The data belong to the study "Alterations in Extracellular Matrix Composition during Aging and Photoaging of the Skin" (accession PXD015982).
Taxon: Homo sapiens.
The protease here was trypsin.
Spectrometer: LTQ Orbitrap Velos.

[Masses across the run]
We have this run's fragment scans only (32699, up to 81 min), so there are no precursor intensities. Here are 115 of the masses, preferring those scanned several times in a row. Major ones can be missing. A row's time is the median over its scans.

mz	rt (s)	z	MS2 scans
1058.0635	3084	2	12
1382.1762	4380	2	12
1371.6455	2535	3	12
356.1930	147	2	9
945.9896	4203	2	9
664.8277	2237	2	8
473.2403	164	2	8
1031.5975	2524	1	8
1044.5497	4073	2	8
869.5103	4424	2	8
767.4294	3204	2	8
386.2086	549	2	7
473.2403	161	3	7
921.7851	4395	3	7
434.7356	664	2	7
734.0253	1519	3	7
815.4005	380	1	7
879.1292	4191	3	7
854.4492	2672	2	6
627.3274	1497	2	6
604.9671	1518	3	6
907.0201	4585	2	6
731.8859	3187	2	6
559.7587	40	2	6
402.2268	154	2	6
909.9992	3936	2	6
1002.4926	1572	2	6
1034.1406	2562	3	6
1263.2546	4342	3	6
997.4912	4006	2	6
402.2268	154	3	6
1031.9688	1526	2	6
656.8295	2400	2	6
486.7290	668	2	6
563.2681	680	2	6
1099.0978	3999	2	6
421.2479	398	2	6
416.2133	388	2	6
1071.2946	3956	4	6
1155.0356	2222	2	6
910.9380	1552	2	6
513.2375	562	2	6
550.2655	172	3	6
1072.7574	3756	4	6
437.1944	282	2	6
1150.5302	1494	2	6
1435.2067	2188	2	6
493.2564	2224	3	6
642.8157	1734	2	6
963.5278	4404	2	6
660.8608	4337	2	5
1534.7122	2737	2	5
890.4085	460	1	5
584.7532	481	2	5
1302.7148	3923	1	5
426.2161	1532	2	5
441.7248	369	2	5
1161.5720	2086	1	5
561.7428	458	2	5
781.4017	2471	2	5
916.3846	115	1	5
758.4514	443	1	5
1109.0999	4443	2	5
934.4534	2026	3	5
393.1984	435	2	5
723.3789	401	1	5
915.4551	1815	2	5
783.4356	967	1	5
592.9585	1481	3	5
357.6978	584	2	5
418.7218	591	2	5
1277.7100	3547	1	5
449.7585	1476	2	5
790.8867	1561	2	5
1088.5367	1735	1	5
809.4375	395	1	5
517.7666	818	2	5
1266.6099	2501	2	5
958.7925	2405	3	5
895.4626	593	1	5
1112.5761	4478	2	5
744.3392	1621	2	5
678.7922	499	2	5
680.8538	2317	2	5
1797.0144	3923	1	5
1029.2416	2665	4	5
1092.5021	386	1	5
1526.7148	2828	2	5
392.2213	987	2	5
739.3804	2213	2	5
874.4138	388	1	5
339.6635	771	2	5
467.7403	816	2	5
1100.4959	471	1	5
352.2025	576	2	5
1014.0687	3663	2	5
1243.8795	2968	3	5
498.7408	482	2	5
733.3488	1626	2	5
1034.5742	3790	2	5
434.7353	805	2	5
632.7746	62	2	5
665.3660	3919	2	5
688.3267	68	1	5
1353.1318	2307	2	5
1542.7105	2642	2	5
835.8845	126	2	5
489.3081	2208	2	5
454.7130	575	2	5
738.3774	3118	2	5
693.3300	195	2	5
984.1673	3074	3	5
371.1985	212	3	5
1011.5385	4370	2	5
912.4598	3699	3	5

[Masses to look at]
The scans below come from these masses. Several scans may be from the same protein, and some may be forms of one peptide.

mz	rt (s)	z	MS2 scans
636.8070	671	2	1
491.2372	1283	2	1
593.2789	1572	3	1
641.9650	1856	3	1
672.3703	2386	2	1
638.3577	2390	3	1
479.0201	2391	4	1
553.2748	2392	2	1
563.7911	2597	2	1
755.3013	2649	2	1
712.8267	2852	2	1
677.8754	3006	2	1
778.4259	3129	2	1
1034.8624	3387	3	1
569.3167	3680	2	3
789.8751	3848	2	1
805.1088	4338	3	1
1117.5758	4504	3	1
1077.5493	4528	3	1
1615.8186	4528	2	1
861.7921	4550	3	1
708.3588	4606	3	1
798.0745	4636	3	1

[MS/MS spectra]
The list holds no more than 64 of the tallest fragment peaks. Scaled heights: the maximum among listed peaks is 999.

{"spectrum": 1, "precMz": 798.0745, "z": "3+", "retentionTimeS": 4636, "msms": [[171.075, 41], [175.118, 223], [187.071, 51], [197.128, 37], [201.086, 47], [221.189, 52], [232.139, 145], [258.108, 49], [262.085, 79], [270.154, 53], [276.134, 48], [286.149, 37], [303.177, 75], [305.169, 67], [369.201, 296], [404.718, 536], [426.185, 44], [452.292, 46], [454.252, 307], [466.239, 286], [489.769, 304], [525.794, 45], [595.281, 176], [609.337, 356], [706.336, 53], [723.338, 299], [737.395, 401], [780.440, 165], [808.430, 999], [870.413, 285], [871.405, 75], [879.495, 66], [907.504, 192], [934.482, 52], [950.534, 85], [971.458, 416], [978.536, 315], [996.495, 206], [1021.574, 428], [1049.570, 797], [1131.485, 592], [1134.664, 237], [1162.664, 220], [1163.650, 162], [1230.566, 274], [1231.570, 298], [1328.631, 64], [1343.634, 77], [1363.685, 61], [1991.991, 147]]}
Labelled peaks:
y1	175.12
y2	232.14
internal-EQ	258.11
internal-C[Carbamidomethyl]T	262.09
b2	270.15
internal-FQ	276.13
y3-NH3	286.15
y3	303.18
b5++	305.17
b6++	369.20
b7++	404.72
b8++	454.25
y4	466.24
b9++	489.77
y5	595.28
b5	609.34
y6	723.34
b6	737.40
b7	808.43
y7	870.41
b8	907.50
a9	950.53
y8	971.46
b9	978.54
a10	1021.57
b10	1049.57
y9	1131.49
a11	1134.66
b11	1162.66
y10	1230.57
y10 isotope	1231.57
y11	1343.63
Match: [Acetyl]-ARPLEQAVAAIVC[Carbamidomethyl]TFQEYAGR (99%)
From: Protein S100-A3 (S100A3, P33764)

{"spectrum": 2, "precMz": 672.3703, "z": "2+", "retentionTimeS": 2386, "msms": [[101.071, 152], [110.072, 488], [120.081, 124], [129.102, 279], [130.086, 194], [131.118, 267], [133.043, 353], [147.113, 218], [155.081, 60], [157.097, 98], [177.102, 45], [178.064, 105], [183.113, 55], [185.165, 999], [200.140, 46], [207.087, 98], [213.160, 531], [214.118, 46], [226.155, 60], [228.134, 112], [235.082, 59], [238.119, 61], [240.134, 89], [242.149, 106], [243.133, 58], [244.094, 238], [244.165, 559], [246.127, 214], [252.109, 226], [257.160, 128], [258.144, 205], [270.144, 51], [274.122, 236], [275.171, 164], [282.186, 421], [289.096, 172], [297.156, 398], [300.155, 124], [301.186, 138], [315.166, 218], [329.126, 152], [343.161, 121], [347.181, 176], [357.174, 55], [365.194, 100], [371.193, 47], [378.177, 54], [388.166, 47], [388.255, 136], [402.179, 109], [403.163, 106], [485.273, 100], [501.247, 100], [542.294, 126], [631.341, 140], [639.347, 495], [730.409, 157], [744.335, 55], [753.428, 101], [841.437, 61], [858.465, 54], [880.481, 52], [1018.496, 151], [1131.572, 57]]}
Labelled peaks:
Q immonium	101.07
y1-H2O	129.10
y1-NH3	130.09
C(cam) immonium	133.04
y1	147.11
a2	185.17
b2	213.16
y2-H2O	257.16
y2-NH3	258.14
y2	275.17
internal-VNE	343.16
internal-NEI	357.17
internal-EIQ	371.19
internal-C[Carbamidomethyl]QV	388.17
y3	388.26
internal-LC[Carbamidomethyl]Q	402.18
internal-VLC[Carbamidomethyl]Q	501.25
y5	631.34
y6	730.41
y7-NH3	841.44
y7	858.47
y8	1018.50
y9	1131.57
Match: LVLC[Carbamidomethyl]QVNEIQK (99%)
From: Keratin, type I cytoskeletal 23 (KRT23, Q9C075) (or a close relative)
Looks chimeric with: VSC[Carbamidomethyl]LEIPGPSGPK/2 at m/z 670.85, with y2 244.17, y3 301.19, y5 485.27, y6 542.29, y7 639.35

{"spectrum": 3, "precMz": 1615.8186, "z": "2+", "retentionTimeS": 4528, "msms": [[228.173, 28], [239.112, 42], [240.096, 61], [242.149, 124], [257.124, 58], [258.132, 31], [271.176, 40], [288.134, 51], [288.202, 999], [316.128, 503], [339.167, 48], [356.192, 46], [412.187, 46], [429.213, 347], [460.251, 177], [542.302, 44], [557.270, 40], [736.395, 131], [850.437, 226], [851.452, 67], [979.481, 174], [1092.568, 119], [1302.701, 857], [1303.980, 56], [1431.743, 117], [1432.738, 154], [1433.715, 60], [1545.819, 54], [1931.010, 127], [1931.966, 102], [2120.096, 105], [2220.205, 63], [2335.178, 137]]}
Labelled peaks:
internal-LQ	242.15
internal-QQ	257.12
y2-NH3	271.18
a2	288.13
y2	288.20
b2	316.13
internal-QQV	356.19
b3	429.21
y4	460.25
b4	542.30
y6	736.40
y7	850.44
y8	979.48
y9	1092.57
y11	1302.70
y12	1431.74
y12 isotope	1432.74
Match: WELLQQVNTSTGTNNLEPLLENYIGDLR (90%)
From: Keratin, type II cytoskeletal 1b (KRT77, Q7Z794) (or a close relative)

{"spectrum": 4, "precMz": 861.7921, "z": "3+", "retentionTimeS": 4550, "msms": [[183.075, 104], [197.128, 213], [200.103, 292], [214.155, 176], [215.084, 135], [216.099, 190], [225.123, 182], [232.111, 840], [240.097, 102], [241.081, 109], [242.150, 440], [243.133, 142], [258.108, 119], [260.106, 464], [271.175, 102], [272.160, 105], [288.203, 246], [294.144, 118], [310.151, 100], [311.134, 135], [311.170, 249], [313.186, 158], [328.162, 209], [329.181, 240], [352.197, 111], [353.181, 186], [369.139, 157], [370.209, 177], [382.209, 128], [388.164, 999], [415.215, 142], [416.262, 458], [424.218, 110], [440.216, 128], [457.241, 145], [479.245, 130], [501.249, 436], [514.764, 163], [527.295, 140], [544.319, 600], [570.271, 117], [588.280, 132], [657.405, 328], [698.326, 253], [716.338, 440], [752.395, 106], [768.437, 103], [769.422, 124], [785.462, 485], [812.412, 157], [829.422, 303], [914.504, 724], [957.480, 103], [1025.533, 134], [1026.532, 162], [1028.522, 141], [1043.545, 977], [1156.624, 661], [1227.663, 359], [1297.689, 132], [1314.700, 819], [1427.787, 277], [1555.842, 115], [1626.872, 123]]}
Labelled peaks:
internal-QA	200.10
internal-QL-CO	214.16
internal-SQ	216.10
internal-LE-H2O	225.12
a2	232.11
internal-EQ-H2O	240.10
internal-QL	242.15
internal-LE	243.13
internal-EQ	258.11
b2	260.11
y2-NH3	271.18
internal-ISA	272.16
y2	288.20
internal-QLS-H2O	311.17
internal-IQA	313.19
internal-QAQ	328.16
internal-QLS	329.18
internal-QIQ	370.21
b3	388.16
y3	416.26
internal-QLSQ	457.24
b4	501.25
y4-NH3	527.30
y4	544.32
b5-H2O	570.27
b5	588.28
y5	657.41
b6-H2O	698.33
b6	716.34
y6-NH3	768.44
y13-H2O++	769.42
y6	785.46
b7	829.42
y7	914.50
b8	957.48
y8-H2O	1025.53
y8-H2O isotope	1026.53
b9	1028.52
y8	1043.55
y9	1156.62
y10	1227.66
y11	1314.70
y12	1427.79
y13	1555.84
y14	1626.87
Match: C[Carbamidomethyl]VQLSQIQAQISALEEQLQQIR (99%)
From: Keratin, type I cytoskeletal 10 (KRT10, P13645) (or a close relative)

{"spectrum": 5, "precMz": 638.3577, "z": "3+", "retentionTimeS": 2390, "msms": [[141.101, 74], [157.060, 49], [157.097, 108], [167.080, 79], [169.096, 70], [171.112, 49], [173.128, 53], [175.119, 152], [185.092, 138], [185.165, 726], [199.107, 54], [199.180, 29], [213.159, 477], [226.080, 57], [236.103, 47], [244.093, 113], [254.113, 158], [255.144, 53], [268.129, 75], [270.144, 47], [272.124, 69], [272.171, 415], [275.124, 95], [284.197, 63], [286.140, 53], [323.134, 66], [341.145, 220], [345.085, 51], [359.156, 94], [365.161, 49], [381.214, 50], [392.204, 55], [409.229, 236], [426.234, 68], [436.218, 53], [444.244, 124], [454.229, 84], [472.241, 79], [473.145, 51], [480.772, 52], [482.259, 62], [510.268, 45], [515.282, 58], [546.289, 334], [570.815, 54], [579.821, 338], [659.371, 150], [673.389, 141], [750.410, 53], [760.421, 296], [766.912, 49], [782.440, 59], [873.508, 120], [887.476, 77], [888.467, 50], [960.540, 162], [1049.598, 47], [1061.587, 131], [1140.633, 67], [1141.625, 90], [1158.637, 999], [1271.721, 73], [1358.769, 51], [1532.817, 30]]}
Labelled peaks:
internal-AP-CO	141.10
internal-PS-CO	157.10
internal-PS-H2O	167.08
internal-AP	169.10
internal-PT-CO	171.11
y1	175.12
internal-PS	185.09
a2	185.17
internal-PT	199.11
b2	213.16
internal-PSS-H2O	254.11
y2-NH3	255.14
internal-PTS-H2O	268.13
internal-PSS	272.12
y2	272.17
internal-HH	275.12
b3	284.20
internal-PTS	286.14
internal-PSSS	359.16
y3-NH3	392.20
y3	409.23
internal-PSSSL	472.24
y8++	480.77
y4	546.29
y10-H2O++	570.82
y10++	579.82
y5	659.37
y6	760.42
y14++	766.91
y7	873.51
y8	960.54
y9	1061.59
y10-H2O	1140.63
y10	1158.64
y11	1271.72
y14	1532.82
Match: VIAPSSSLPTSLTIHHPR (99%)
From: Desmoglein-1 (DSG1, Q02413)

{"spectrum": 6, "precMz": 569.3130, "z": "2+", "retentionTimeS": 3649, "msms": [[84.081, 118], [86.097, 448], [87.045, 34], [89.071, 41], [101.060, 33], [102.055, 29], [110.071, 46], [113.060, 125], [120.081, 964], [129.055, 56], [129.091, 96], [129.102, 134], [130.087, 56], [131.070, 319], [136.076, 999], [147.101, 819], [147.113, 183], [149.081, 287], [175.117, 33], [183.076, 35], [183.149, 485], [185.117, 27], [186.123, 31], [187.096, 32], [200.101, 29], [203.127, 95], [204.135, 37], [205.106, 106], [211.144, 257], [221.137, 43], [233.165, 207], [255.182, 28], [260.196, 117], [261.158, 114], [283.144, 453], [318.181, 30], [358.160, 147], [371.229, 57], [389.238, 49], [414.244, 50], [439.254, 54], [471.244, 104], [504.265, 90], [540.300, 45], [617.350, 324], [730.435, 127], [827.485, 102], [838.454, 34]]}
Labelled peaks:
K-NH3 immonium	84.08
L/I immonium	86.10
E immonium	102.06
F immonium	120.08
y1-H2O	129.10
y1-NH3	130.09
Y immonium	136.08
y1	147.11
internal-PI-CO	183.15
internal-PI	211.14
y2	260.20
a2	283.14
internal-IDE	358.16
y3-H2O	371.23
y3	389.24
y7++	414.24
internal-PIID	439.25
internal-IIDE	471.24
y4	504.27
y5	617.35
y6	730.44
y7	827.49
Match: YFPIIDELK (99%)
From: Keratin, type I cytoskeletal 27 (KRT27, Q7Z3Y8) (or a close relative)

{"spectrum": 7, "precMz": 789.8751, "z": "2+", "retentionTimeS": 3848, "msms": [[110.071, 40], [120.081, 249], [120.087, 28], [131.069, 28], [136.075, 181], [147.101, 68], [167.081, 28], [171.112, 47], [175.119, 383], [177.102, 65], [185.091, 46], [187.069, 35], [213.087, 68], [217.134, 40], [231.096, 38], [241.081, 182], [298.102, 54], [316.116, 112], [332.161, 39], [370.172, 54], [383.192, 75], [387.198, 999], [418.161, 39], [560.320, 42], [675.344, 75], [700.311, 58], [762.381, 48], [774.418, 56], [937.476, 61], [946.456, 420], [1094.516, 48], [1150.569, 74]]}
Labelled peaks:
F immonium	120.08
internal-PS-H2O	167.08
internal-GL	171.11
y1	175.12
internal-PS	185.09
internal-DP	213.09
a2	231.10
b2-H2O	241.08
b3-H2O	298.10
b3	316.12
internal-FPS	332.16
y3-NH3	370.17
y3	387.20
y6	762.38
y8	946.46
y10	1150.57
Match: EEGLGFPSFLDPDR (90%)
From: Protein FAM83H (FAM83H, Q6ZRV2)

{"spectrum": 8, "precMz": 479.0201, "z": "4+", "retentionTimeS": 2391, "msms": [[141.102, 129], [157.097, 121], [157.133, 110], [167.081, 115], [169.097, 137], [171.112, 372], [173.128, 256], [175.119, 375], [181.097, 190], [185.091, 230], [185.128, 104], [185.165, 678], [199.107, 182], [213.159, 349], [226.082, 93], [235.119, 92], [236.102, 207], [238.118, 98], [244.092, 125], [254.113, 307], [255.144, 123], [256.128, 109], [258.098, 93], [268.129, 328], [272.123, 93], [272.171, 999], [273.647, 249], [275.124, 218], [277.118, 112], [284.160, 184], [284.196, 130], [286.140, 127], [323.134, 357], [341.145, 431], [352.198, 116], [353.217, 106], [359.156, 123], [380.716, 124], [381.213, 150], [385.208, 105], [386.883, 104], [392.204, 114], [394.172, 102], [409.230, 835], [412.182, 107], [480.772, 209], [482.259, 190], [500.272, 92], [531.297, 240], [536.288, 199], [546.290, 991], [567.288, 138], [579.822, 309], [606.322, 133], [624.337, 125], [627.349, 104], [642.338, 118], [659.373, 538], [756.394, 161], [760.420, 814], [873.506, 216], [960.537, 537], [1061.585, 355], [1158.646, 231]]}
Same neutral mass as scan 5, in a different charge state and at about the same time. The peaks in common include scan 5's y5, y6, y7, y8, y8++, y9, y10 and y10++.
Labelled peaks:
internal-AP-CO	141.10
internal-PS-CO	157.10
internal-IA-CO	157.13
internal-PS-H2O	167.08
internal-AP	169.10
internal-PT-CO	171.11
y1	175.12
internal-PT-H2O	181.10
internal-PS	185.09
internal-IA	185.13
a2	185.17
internal-PT	199.11
b2	213.16
internal-HP	235.12
internal-APS-H2O	238.12
internal-PSS-H2O	254.11
y2-NH3	255.14
internal-APS	256.13
internal-PTS-H2O	268.13
internal-PSS	272.12
y2	272.17
y4++	273.65
internal-HH	275.12
b3	284.20
internal-PTS	286.14
internal-TIH	352.20
internal-PSSS	359.16
y6++	380.72
internal-SSLP	385.21
y10+++	386.88
y3-NH3	392.20
y3	409.23
y8++	480.77
internal-PTSLT	500.27
y9++	531.30
y4	546.29
y10++	579.82
b7-H2O	624.34
b7	642.34
y5	659.37
y6	760.42
y7	873.51
y8	960.54
y9	1061.59
y10	1158.65
Match: VIAPSSSLPTSLTIHHPR (99%)
From: Desmoglein-1 (DSG1, Q02413)

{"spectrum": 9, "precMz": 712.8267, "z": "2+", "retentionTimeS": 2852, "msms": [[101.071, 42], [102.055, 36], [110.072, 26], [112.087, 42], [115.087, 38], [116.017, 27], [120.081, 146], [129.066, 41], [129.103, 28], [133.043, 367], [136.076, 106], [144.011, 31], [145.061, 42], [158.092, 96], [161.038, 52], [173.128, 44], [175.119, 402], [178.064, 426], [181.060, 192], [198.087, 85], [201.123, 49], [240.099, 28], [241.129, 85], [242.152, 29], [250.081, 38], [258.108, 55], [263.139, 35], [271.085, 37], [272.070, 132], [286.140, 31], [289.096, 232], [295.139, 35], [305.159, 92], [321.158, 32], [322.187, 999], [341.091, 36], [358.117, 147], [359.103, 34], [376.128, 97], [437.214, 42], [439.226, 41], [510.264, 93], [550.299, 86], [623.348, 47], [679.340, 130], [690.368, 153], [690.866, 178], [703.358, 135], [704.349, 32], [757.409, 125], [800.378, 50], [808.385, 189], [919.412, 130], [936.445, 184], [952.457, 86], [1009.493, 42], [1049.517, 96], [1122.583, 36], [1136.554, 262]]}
Labelled peaks:
Q immonium	101.07
E immonium	102.06
R-NH3 immonium	112.09
F immonium	120.08
a1	133.04
y1-NH3	158.09
internal-SL-CO	173.13
y1	175.12
internal-SL	201.12
internal-QE-H2O	240.10
internal-LQ	242.15
internal-QE	258.11
b2-H2O	271.09
b2-NH3	272.07
b2	289.10
y2-NH3	305.16
y2	322.19
b3-H2O	358.12
b3-NH3	359.10
b3	376.13
y3	437.21
y4	550.30
y5	679.34
y6	808.39
y7-NH3	919.41
y7	936.45
y8	1049.52
y9	1136.55
Match: C[Carbamidomethyl]QSLQEELDFR (99%)
From: Lamin-B2 (LMNB2, Q03252)

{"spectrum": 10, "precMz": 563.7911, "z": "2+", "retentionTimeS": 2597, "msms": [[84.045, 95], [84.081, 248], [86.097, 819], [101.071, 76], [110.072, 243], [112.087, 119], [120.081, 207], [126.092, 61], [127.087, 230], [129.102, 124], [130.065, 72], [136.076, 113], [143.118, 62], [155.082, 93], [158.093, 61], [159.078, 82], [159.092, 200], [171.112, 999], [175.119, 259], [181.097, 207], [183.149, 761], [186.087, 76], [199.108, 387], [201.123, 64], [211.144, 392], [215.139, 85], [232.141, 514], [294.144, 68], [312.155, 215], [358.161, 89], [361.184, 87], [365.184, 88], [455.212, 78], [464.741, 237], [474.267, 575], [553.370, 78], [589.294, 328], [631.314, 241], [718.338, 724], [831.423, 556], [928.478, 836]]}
Labelled peaks:
E-H2O immonium	84.05
L/I immonium	86.10
R-NH3 immonium	112.09
y1-NH3	158.09
a2	171.11
y1	175.12
b2-H2O	181.10
internal-PL-CO	183.15
b2	199.11
internal-PL	211.14
y2	232.14
internal-LED	358.16
y3	361.18
internal-PLED	455.21
y8++	464.74
y4	474.27
y5	589.29
y6	718.34
y7	831.42
y8	928.48
Match: PTPLEDLEGR (99%)
From: Envoplakin (EVPL, Q92817)

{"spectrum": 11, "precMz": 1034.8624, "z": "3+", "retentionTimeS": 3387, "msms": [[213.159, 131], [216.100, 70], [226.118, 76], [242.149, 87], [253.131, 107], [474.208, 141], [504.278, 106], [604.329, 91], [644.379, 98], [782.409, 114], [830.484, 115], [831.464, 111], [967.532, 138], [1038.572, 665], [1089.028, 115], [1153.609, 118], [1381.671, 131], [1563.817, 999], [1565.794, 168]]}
Labelled peaks:
b2	213.16
internal-QP	226.12
internal-IQ	242.15
y4	504.28
y14++	782.41
y7	830.48
y8	967.53
y9	1038.57
y10	1153.61
y26++	1381.67
y14	1563.82
Match: VIQPTSGMIGSLSMHPELAN[Deamidated]AHNVIVTER (85%)
From: Desmoglein-1 (DSG1, Q02413)

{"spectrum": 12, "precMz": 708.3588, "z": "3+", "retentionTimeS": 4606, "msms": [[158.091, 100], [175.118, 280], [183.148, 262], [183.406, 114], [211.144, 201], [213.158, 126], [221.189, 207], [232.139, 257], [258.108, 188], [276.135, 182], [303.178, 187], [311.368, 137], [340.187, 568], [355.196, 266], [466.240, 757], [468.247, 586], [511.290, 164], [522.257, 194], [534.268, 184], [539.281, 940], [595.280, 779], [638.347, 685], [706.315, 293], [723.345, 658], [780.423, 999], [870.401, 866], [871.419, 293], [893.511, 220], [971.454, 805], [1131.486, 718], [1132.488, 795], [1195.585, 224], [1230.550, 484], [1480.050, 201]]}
Relative to scan 1, the neutral mass is about 269.15 Da lighter. Recurring here: scan 1's y3, y4, y5, y6, y7, y8, y9 and y10. Moved by the same mass: that scan's b5 to 340.19 (b3 here), b6 to 468.25 (b4 here), b7 to 539.28 (b5 here), b8 to 638.35 (b6 here), b10 to 780.42 (b8 here).
Labelled peaks:
y1-NH3	158.09
y1	175.12
a2	183.15
b2	211.14
internal-IV	213.16
y2	232.14
internal-EQ	258.11
internal-FQ	276.14
y3	303.18
b3	340.19
y4	466.24
b4	468.25
a5	511.29
b5-NH3	522.26
b5	539.28
y5	595.28
b6	638.35
y6-NH3	706.32
y6	723.35
b8	780.42
y7	870.40
b9	893.51
y8	971.45
y9	1131.49
y9 isotope	1132.49
y10	1230.55
Match: PLEQAVAAIVC[Carbamidomethyl]TFQEYAGR (99%)
From: Protein S100-A3 (S100A3, P33764)

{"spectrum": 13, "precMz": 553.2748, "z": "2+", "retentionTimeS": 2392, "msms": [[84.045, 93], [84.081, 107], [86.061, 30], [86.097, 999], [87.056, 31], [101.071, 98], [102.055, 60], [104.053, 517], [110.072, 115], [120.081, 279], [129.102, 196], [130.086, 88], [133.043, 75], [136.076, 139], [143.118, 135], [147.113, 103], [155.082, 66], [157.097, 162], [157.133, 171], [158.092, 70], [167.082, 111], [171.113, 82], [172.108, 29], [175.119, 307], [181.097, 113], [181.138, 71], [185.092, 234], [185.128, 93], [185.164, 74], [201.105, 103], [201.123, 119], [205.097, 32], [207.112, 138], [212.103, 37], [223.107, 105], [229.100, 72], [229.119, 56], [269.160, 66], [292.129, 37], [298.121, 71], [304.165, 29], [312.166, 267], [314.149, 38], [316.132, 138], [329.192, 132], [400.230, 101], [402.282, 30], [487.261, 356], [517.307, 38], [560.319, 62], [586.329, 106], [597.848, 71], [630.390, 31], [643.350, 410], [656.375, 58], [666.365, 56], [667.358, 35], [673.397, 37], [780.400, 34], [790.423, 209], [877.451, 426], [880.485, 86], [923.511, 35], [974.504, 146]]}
Labelled peaks:
M immonium	104.05
F immonium	120.08
internal-GV-CO	129.10
internal-PG	155.08
internal-GV	157.10
y1-NH3	158.09
internal-PS-H2O	167.08
y1	175.12
internal-PS	185.09
a2	201.11
internal-FG	205.10
b2	229.10
internal-SFG	292.13
b3-H2O	298.12
internal-FGV	304.17
y3-NH3	312.17
b3	316.13
y3	329.19
y4	400.23
y5	487.26
y6	586.33
y7	643.35
y8	790.42
y9	877.45
y10	974.50
Match: MPSFGVSAPGR (99%)
From: Protein AHNAK2 (AHNAK2, Q8IVF2)

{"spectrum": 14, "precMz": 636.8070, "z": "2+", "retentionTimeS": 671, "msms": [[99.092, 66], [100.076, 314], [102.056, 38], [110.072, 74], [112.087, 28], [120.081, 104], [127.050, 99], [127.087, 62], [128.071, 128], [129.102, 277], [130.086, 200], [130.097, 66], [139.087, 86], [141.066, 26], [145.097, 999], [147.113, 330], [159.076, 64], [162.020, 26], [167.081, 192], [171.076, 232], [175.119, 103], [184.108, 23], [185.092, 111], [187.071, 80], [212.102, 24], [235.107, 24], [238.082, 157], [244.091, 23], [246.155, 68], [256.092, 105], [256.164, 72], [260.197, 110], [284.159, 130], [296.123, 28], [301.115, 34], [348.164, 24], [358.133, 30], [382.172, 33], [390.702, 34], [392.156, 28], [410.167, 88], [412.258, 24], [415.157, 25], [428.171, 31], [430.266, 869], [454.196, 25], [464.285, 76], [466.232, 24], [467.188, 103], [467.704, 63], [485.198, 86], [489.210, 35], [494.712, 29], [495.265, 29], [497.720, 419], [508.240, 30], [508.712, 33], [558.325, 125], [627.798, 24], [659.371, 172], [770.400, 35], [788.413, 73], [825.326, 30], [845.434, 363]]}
Labelled peaks: none
Match: no reliable match

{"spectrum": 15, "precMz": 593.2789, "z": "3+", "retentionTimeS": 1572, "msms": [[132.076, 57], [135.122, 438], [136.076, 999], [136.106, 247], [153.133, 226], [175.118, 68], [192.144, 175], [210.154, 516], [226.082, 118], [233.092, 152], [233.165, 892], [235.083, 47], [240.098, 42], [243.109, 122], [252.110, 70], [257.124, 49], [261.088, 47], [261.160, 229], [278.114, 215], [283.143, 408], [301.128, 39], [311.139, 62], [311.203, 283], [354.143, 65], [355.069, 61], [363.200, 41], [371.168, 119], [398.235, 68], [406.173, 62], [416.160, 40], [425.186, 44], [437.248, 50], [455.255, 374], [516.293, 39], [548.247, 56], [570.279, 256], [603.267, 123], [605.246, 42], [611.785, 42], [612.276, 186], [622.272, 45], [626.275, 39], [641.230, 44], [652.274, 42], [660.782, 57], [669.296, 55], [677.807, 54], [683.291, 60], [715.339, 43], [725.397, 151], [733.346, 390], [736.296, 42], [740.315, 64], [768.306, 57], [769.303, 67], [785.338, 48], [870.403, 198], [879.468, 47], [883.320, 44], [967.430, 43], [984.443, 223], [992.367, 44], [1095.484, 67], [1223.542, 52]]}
Labelled peaks:
y1-H2O	135.12
Y immonium	136.08
y1-NH3	136.11
y1	153.13
y2-H2O	192.14
y2	210.15
a2	233.17
internal-NQ	243.11
internal-NH	252.11
internal-QQ	257.12
b2	261.16
internal-YN	278.11
internal-FY-CO	283.14
internal-HY	301.13
internal-FY	311.14
y3	311.20
internal-NQQ	371.17
y4	398.24
internal-YNQ	406.17
internal-HYD	416.16
y5-H2O	437.25
y5	455.26
y10-NH3++	548.25
y6	570.28
y11-H2O++	611.79
y11-NH3++	612.28
y12-NH3++	669.30
y12++	677.81
y7-H2O	715.34
y7	733.35
y8	870.40
y9-NH3	967.43
y9	984.44
y10-NH3	1095.48
y11-NH3	1223.54
Match: IFYNQQNHYDGSTGK[Label:13C(6)] (99%)
From: Adiponectin (ADIPOQ, Q15848)

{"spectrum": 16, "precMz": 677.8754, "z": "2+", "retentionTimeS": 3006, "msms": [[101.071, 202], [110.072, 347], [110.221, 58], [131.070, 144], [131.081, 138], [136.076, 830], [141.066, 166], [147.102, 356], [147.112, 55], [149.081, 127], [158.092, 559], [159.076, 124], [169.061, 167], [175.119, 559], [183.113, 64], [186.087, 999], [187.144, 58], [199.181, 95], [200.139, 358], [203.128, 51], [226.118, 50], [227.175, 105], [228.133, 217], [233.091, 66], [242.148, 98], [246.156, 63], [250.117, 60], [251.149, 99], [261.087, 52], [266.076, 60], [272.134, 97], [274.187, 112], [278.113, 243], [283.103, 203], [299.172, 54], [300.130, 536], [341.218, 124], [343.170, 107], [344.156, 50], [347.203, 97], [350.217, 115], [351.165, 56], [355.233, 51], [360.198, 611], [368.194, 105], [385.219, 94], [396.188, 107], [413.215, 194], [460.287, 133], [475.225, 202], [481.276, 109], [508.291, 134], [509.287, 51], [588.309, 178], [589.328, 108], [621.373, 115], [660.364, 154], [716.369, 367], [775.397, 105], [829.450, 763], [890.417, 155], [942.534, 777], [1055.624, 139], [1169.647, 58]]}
Labelled peaks:
Q immonium	101.07
a2	158.09
b2-NH3	169.06
y1	175.12
b2	186.09
internal-IL-CO	199.18
internal-NI-CO	200.14
internal-IL	227.18
internal-NI	228.13
internal-LQ	242.15
y2	246.16
a3	272.13
b3-NH3	283.10
internal-ANI	299.17
b3	300.13
internal-NIL	341.22
y3-NH3	343.17
internal-LLQ	355.23
y3	360.20
a4	385.22
b4-NH3	396.19
b4	413.22
y4	475.23
b5-H2O	508.29
y5	588.31
b6-H2O	621.37
y6	716.37
y7	829.45
y8	942.53
y9	1055.62
Match: NANILLQIDNAR (99%)
From: Keratin, type I cytoskeletal 10 (KRT10, P13645) (or a close relative)

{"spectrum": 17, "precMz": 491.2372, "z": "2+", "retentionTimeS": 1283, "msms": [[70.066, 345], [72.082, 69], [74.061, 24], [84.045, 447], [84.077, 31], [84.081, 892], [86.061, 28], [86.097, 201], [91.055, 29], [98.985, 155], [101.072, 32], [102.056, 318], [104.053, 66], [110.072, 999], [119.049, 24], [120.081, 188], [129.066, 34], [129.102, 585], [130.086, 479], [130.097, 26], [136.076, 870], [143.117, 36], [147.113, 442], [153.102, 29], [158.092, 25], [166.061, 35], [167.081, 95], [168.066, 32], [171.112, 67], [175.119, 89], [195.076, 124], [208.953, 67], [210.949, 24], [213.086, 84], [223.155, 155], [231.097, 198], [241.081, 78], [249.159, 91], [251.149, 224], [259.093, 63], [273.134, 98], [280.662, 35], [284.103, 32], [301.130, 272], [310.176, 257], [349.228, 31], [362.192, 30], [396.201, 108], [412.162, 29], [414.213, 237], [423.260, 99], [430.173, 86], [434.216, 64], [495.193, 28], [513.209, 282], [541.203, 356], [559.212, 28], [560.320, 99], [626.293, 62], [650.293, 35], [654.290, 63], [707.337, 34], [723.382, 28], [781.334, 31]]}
Labelled peaks:
E-H2O immonium	84.05
K-NH3 immonium	84.08
L/I immonium	86.10
a1	102.06
H immonium	110.07
y1-H2O	129.10
y1-NH3	130.09
Y immonium	136.08
y1	147.11
internal-HL-CO	223.16
a2	231.10
b2-H2O	241.08
internal-HL	251.15
b2	259.09
internal-YH-CO	273.13
y4++	280.66
internal-YH	301.13
y2	310.18
y5++	362.19
internal-EYH-H2O	412.16
internal-YHL	414.21
y3	423.26
internal-EYH	430.17
b4-H2O	541.20
b4	559.21
y4	560.32
b5-H2O	654.29
y5	723.38
Match: EEYHLYK (98%)
From: Envoplakin (EVPL, Q92817)

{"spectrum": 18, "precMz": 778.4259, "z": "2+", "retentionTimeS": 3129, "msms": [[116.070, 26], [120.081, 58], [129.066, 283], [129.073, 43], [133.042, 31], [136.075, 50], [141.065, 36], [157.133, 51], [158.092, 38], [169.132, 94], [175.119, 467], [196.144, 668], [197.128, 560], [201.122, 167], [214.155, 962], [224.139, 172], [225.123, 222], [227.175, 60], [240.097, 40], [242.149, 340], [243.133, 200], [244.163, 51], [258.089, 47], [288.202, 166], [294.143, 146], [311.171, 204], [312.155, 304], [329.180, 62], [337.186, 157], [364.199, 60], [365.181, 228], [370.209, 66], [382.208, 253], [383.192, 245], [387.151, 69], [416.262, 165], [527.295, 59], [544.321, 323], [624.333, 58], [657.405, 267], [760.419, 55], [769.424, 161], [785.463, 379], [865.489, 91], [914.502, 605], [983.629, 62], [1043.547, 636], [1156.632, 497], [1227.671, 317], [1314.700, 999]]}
Against scan 4, this peptide measures about 1027.52 Da lighter. Recurring here: scan 4's y4, y5, y6, y7, y8, y9, y10 and y11.
Labelled peaks:
y1-NH3	158.09
y1	175.12
internal-IS	201.12
a2	214.16
b2-H2O	224.14
b2-NH3	225.12
b2	242.15
internal-LE	243.13
y2	288.20
b3-H2O	311.17
b3-NH3	312.16
b3	329.18
internal-QLQ	370.21
b4-H2O	382.21
b4-NH3	383.19
internal-EEQ	387.15
y3	416.26
y4-NH3	527.30
y4	544.32
b6-H2O	624.33
y5	657.41
parent-H2O++	769.42
y6	785.46
y7	914.50
y8	1043.55
y9	1156.63
y10	1227.67
y11	1314.70
Match: QISALEEQLQQIR (99%)
From: Keratin, type I cytoskeletal 10 (KRT10, P13645) (or a close relative)

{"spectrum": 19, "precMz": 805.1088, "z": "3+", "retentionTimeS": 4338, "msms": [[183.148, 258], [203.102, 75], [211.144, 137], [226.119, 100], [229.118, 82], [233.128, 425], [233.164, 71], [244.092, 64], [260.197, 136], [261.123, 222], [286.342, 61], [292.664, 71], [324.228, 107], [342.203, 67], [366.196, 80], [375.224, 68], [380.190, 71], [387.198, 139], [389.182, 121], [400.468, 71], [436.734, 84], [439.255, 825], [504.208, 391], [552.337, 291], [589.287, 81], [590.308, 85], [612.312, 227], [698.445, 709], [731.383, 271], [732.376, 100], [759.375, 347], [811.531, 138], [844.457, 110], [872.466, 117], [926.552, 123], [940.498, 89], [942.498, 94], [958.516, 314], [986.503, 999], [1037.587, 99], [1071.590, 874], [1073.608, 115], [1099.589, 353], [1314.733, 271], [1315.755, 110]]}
Labelled peaks:
internal-LP-CO	183.15
a2	203.10
internal-LP	211.14
internal-PQ	226.12
internal-DL	229.12
internal-PY-CO	233.13
internal-QD	244.09
y2	260.20
internal-PY	261.12
internal-LPL	324.23
internal-LLD	342.20
y3	375.22
b6++	380.19
b3	387.20
internal-PYQ	389.18
b7++	436.73
internal-DLPL	439.26
internal-PYQD	504.21
internal-PLLDI	552.34
b10-NH3++	590.31
b5	612.31
y6	698.45
a6	731.38
b6	759.38
y7	811.53
b7	872.47
y8	926.55
a8	958.52
b8	986.50
y9-NH3	1037.59
a9	1071.59
b9	1099.59
y11	1314.73
Match: TERPQFLNLPYQDLPLLDIK (99%)
From: Glycerophosphoinositol inositolphosphodiesterase GDPD2 (GDPD2, Q9HCC8)

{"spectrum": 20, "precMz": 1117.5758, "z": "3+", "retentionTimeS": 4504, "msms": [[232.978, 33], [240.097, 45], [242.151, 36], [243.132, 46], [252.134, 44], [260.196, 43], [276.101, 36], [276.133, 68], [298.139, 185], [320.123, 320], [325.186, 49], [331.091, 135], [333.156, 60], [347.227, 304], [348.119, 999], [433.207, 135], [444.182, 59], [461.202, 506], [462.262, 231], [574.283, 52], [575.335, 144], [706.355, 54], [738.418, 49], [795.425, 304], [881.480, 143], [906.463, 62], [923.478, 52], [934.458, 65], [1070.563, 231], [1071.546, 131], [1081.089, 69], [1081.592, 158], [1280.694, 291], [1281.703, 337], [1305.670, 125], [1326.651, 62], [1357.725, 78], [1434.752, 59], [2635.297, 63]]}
Labelled peaks:
internal-LQ	242.15
internal-EL	243.13
y2	260.20
internal-QM[Oxidation]	276.10
internal-FQ	276.13
a2	320.12
internal-PIN	325.19
internal-FQG	333.16
y3	347.23
b2	348.12
a3	433.21
b3	461.20
y4	462.26
b4	574.28
y5	575.34
internal-PIFQGY	706.36
y7	795.43
y8-NH3	906.46
y8	923.48
y9	1070.56
y19++	1081.09
y19++ isotope	1081.59
y11	1280.69
y11 isotope	1281.70
Match: W[Dioxidation]ELLQQM[Oxidation]NVGTRPINLEPIFQGYIDSLK (35%)
From: Keratin, type II cytoskeletal 2 epidermal (KRT2, P35908) (or a close relative), if the peptide is right

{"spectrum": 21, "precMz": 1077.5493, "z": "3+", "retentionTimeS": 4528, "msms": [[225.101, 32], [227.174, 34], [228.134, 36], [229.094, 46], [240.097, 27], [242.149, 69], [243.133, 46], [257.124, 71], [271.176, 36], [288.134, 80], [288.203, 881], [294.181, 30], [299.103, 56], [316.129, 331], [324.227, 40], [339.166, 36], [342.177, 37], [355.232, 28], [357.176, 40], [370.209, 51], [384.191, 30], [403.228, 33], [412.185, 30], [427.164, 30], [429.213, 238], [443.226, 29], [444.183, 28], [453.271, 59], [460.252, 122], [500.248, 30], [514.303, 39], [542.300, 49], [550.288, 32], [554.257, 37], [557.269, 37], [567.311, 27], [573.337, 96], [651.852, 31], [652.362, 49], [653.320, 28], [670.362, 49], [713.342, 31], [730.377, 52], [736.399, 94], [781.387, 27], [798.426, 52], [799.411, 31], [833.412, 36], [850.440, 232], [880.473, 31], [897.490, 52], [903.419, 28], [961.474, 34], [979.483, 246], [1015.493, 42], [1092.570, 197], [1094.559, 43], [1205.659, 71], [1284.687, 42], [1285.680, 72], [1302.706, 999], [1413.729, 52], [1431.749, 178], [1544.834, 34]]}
The same neutral mass as scan 3, at another charge and at about the same time. Recurring here: that scan's y2, y4, y6, y7, y8, y9, y11 and y12.
Labelled peaks:
internal-LL	227.17
internal-QV	228.13
internal-NN	229.09
internal-LQ	242.15
internal-EL	243.13
internal-QQ	257.12
y2-NH3	271.18
a2	288.13
y2	288.20
b2	316.13
internal-PLL	324.23
internal-NLE-H2O	339.17
internal-QVN	342.18
internal-LLQ	355.23
internal-NLE	357.18
internal-LQQ	370.21
y3	403.23
b3	429.21
y4-NH3	443.23
internal-LEPL	453.27
y4	460.25
a4	514.30
b4	542.30
internal-PLLEN	567.31
y5	573.34
y11++	651.85
b5	670.36
internal-PLLENY	730.38
y6	736.40
b6-NH3	781.39
b6	798.43
y7-NH3	833.41
y7	850.44
b7	897.49
y8-H2O	961.47
y8	979.48
y9	1092.57
b9-H2O	1094.56
y10	1205.66
y11-H2O	1284.69
y11-NH3	1285.68
y11	1302.71
y12-H2O	1413.73
y12	1431.75
y13	1544.83
Match: WELLQQVNTSTGTNNLEPLLENYIGDLR (99%)
From: Keratin, type II cytoskeletal 1b (KRT77, Q7Z794) (or a close relative)

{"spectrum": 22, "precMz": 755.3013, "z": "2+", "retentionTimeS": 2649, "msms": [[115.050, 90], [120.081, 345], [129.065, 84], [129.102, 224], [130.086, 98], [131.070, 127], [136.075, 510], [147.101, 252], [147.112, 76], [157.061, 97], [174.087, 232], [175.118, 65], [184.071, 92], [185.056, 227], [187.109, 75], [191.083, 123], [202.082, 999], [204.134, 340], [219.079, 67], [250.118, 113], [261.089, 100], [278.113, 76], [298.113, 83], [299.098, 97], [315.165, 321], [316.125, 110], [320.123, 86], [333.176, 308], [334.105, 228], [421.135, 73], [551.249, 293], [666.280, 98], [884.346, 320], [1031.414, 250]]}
Labelled peaks:
F immonium	120.08
y1-H2O	129.10
y1-NH3	130.09
Y immonium	136.08
y1	147.11
a2	174.09
b2-H2O	184.07
b2-NH3	185.06
y2-NH3	187.11
internal-SM-CO	191.08
b2	202.08
y2	204.13
internal-SM	219.08
internal-NY-CO	250.12
internal-ME	261.09
internal-NY	278.11
b3-H2O	298.11
b3-NH3	299.10
y3-H2O	315.17
b3	316.13
y3	333.18
internal-SMD	334.11
internal-SMDS	421.14
y5	551.25
y6	666.28
y8	884.35
y9	1031.41
Match: NSNYFSMDSMEGK (99%)
From: Tripartite motif-containing protein 29 (TRIM29, Q14134)

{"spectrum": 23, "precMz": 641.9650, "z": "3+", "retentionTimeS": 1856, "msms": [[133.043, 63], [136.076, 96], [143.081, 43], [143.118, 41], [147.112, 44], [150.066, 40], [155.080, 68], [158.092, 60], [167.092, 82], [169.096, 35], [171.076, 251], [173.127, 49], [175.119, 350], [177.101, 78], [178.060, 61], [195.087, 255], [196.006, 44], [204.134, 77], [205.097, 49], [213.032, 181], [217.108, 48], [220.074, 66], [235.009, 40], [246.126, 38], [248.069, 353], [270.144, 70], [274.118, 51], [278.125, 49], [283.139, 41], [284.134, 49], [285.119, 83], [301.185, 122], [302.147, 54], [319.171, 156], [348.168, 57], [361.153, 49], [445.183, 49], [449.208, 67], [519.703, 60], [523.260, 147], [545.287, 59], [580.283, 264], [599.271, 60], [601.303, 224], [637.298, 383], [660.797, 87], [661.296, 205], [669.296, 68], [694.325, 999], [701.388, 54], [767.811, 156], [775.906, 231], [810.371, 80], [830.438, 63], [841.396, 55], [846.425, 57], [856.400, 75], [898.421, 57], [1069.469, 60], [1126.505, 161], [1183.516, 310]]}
Labelled peaks:
C(cam) immonium	133.04
y1-NH3	158.09
internal-HG-CO	167.09
y1	175.12
internal-GF-CO	177.10
internal-HG	195.09
internal-GF	205.10
a2	220.07
b2	248.07
y3-NH3	302.15
y3	319.17
b3	361.15
y4-NH3	449.21
y5	523.26
y6	580.28
y7	637.30
y16++	660.80
y8	694.33
y9	841.40
y10	898.42
y13	1069.47
y14	1126.51
y15	1183.52
Match: SC[Carbamidomethyl]LSRHGGGGGGFGGGGFGSR (90%)
From: Keratin, type II cytoskeletal 2 epidermal (KRT2, P35908) (or a close relative)

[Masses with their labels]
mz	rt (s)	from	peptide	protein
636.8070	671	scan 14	unlabelled	-
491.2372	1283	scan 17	EEYHLYK	EVPL
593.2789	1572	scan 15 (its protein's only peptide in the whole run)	IFYNQQNHYDGSTGK[Label:13C(6)]	ADIPOQ (rests on one peptide)
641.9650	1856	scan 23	SC[Carbamidomethyl]LSRHGGGGGGFGGGGFGSR	KRT2 (or a close relative)
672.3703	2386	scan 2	LVLC[Carbamidomethyl]QVNEIQK	KRT23 (or a close relative)
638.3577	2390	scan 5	VIAPSSSLPTSLTIHHPR	DSG1
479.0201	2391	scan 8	VIAPSSSLPTSLTIHHPR	DSG1
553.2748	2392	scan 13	MPSFGVSAPGR	AHNAK2
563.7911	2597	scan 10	PTPLEDLEGR	EVPL
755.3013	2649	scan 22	NSNYFSMDSMEGK	TRIM29
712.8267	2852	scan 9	C[Carbamidomethyl]QSLQEELDFR	LMNB2
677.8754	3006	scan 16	NANILLQIDNAR	KRT10 (or a close relative)
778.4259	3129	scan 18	QISALEEQLQQIR	KRT10 (or a close relative)
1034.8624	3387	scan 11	VIQPTSGMIGSLSMHPELAN[Deamidated]AHNVIVTER	DSG1
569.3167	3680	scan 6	YFPIIDELK	KRT27 (or a close relative)
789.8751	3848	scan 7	EEGLGFPSFLDPDR	FAM83H
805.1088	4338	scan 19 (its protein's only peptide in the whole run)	TERPQFLNLPYQDLPLLDIK	GDPD2 (rests on one peptide)
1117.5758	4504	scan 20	W[Dioxidation]ELLQQM[Oxidation]NVGTRPINLEPIFQGYIDSLK (only a guess)	KRT2 (or a close relative), if the peptide is right
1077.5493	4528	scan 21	WELLQQVNTSTGTNNLEPLLENYIGDLR	KRT77 (or a close relative)
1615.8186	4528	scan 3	WELLQQVNTSTGTNNLEPLLENYIGDLR	KRT77 (or a close relative)
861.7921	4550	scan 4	C[Carbamidomethyl]VQLSQIQAQISALEEQLQQIR	KRT10 (or a close relative)
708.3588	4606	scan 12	PLEQAVAAIVC[Carbamidomethyl]TFQEYAGR	S100A3
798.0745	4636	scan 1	[Acetyl]-ARPLEQAVAAIVC[Carbamidomethyl]TFQEYAGR	S100A3

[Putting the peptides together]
- Scans 1 and 12: 2 peptides of Protein S100-A3 (S100A3, P33764). These scans cover residues 2-22 of its 101 residues.
- Scans 4, 16 and 18: 3 peptides of Keratin, type I cytoskeletal 10 (KRT10, P13645). These scans cover residues 217-228 and 401-422 of its 584 residues. 1 of the peptides could also come from a close relative.
- Scans 5, 8 and 11: 2 peptides of Desmoglein-1 (DSG1, Q02413). These scans cover residues 898-915 and 926-954 of its 1049 residues.
- Scans 10 and 17: 2 peptides of Envoplakin (EVPL, Q92817). These scans cover residues 556-565 and 1761-1767 of its 2033 residues.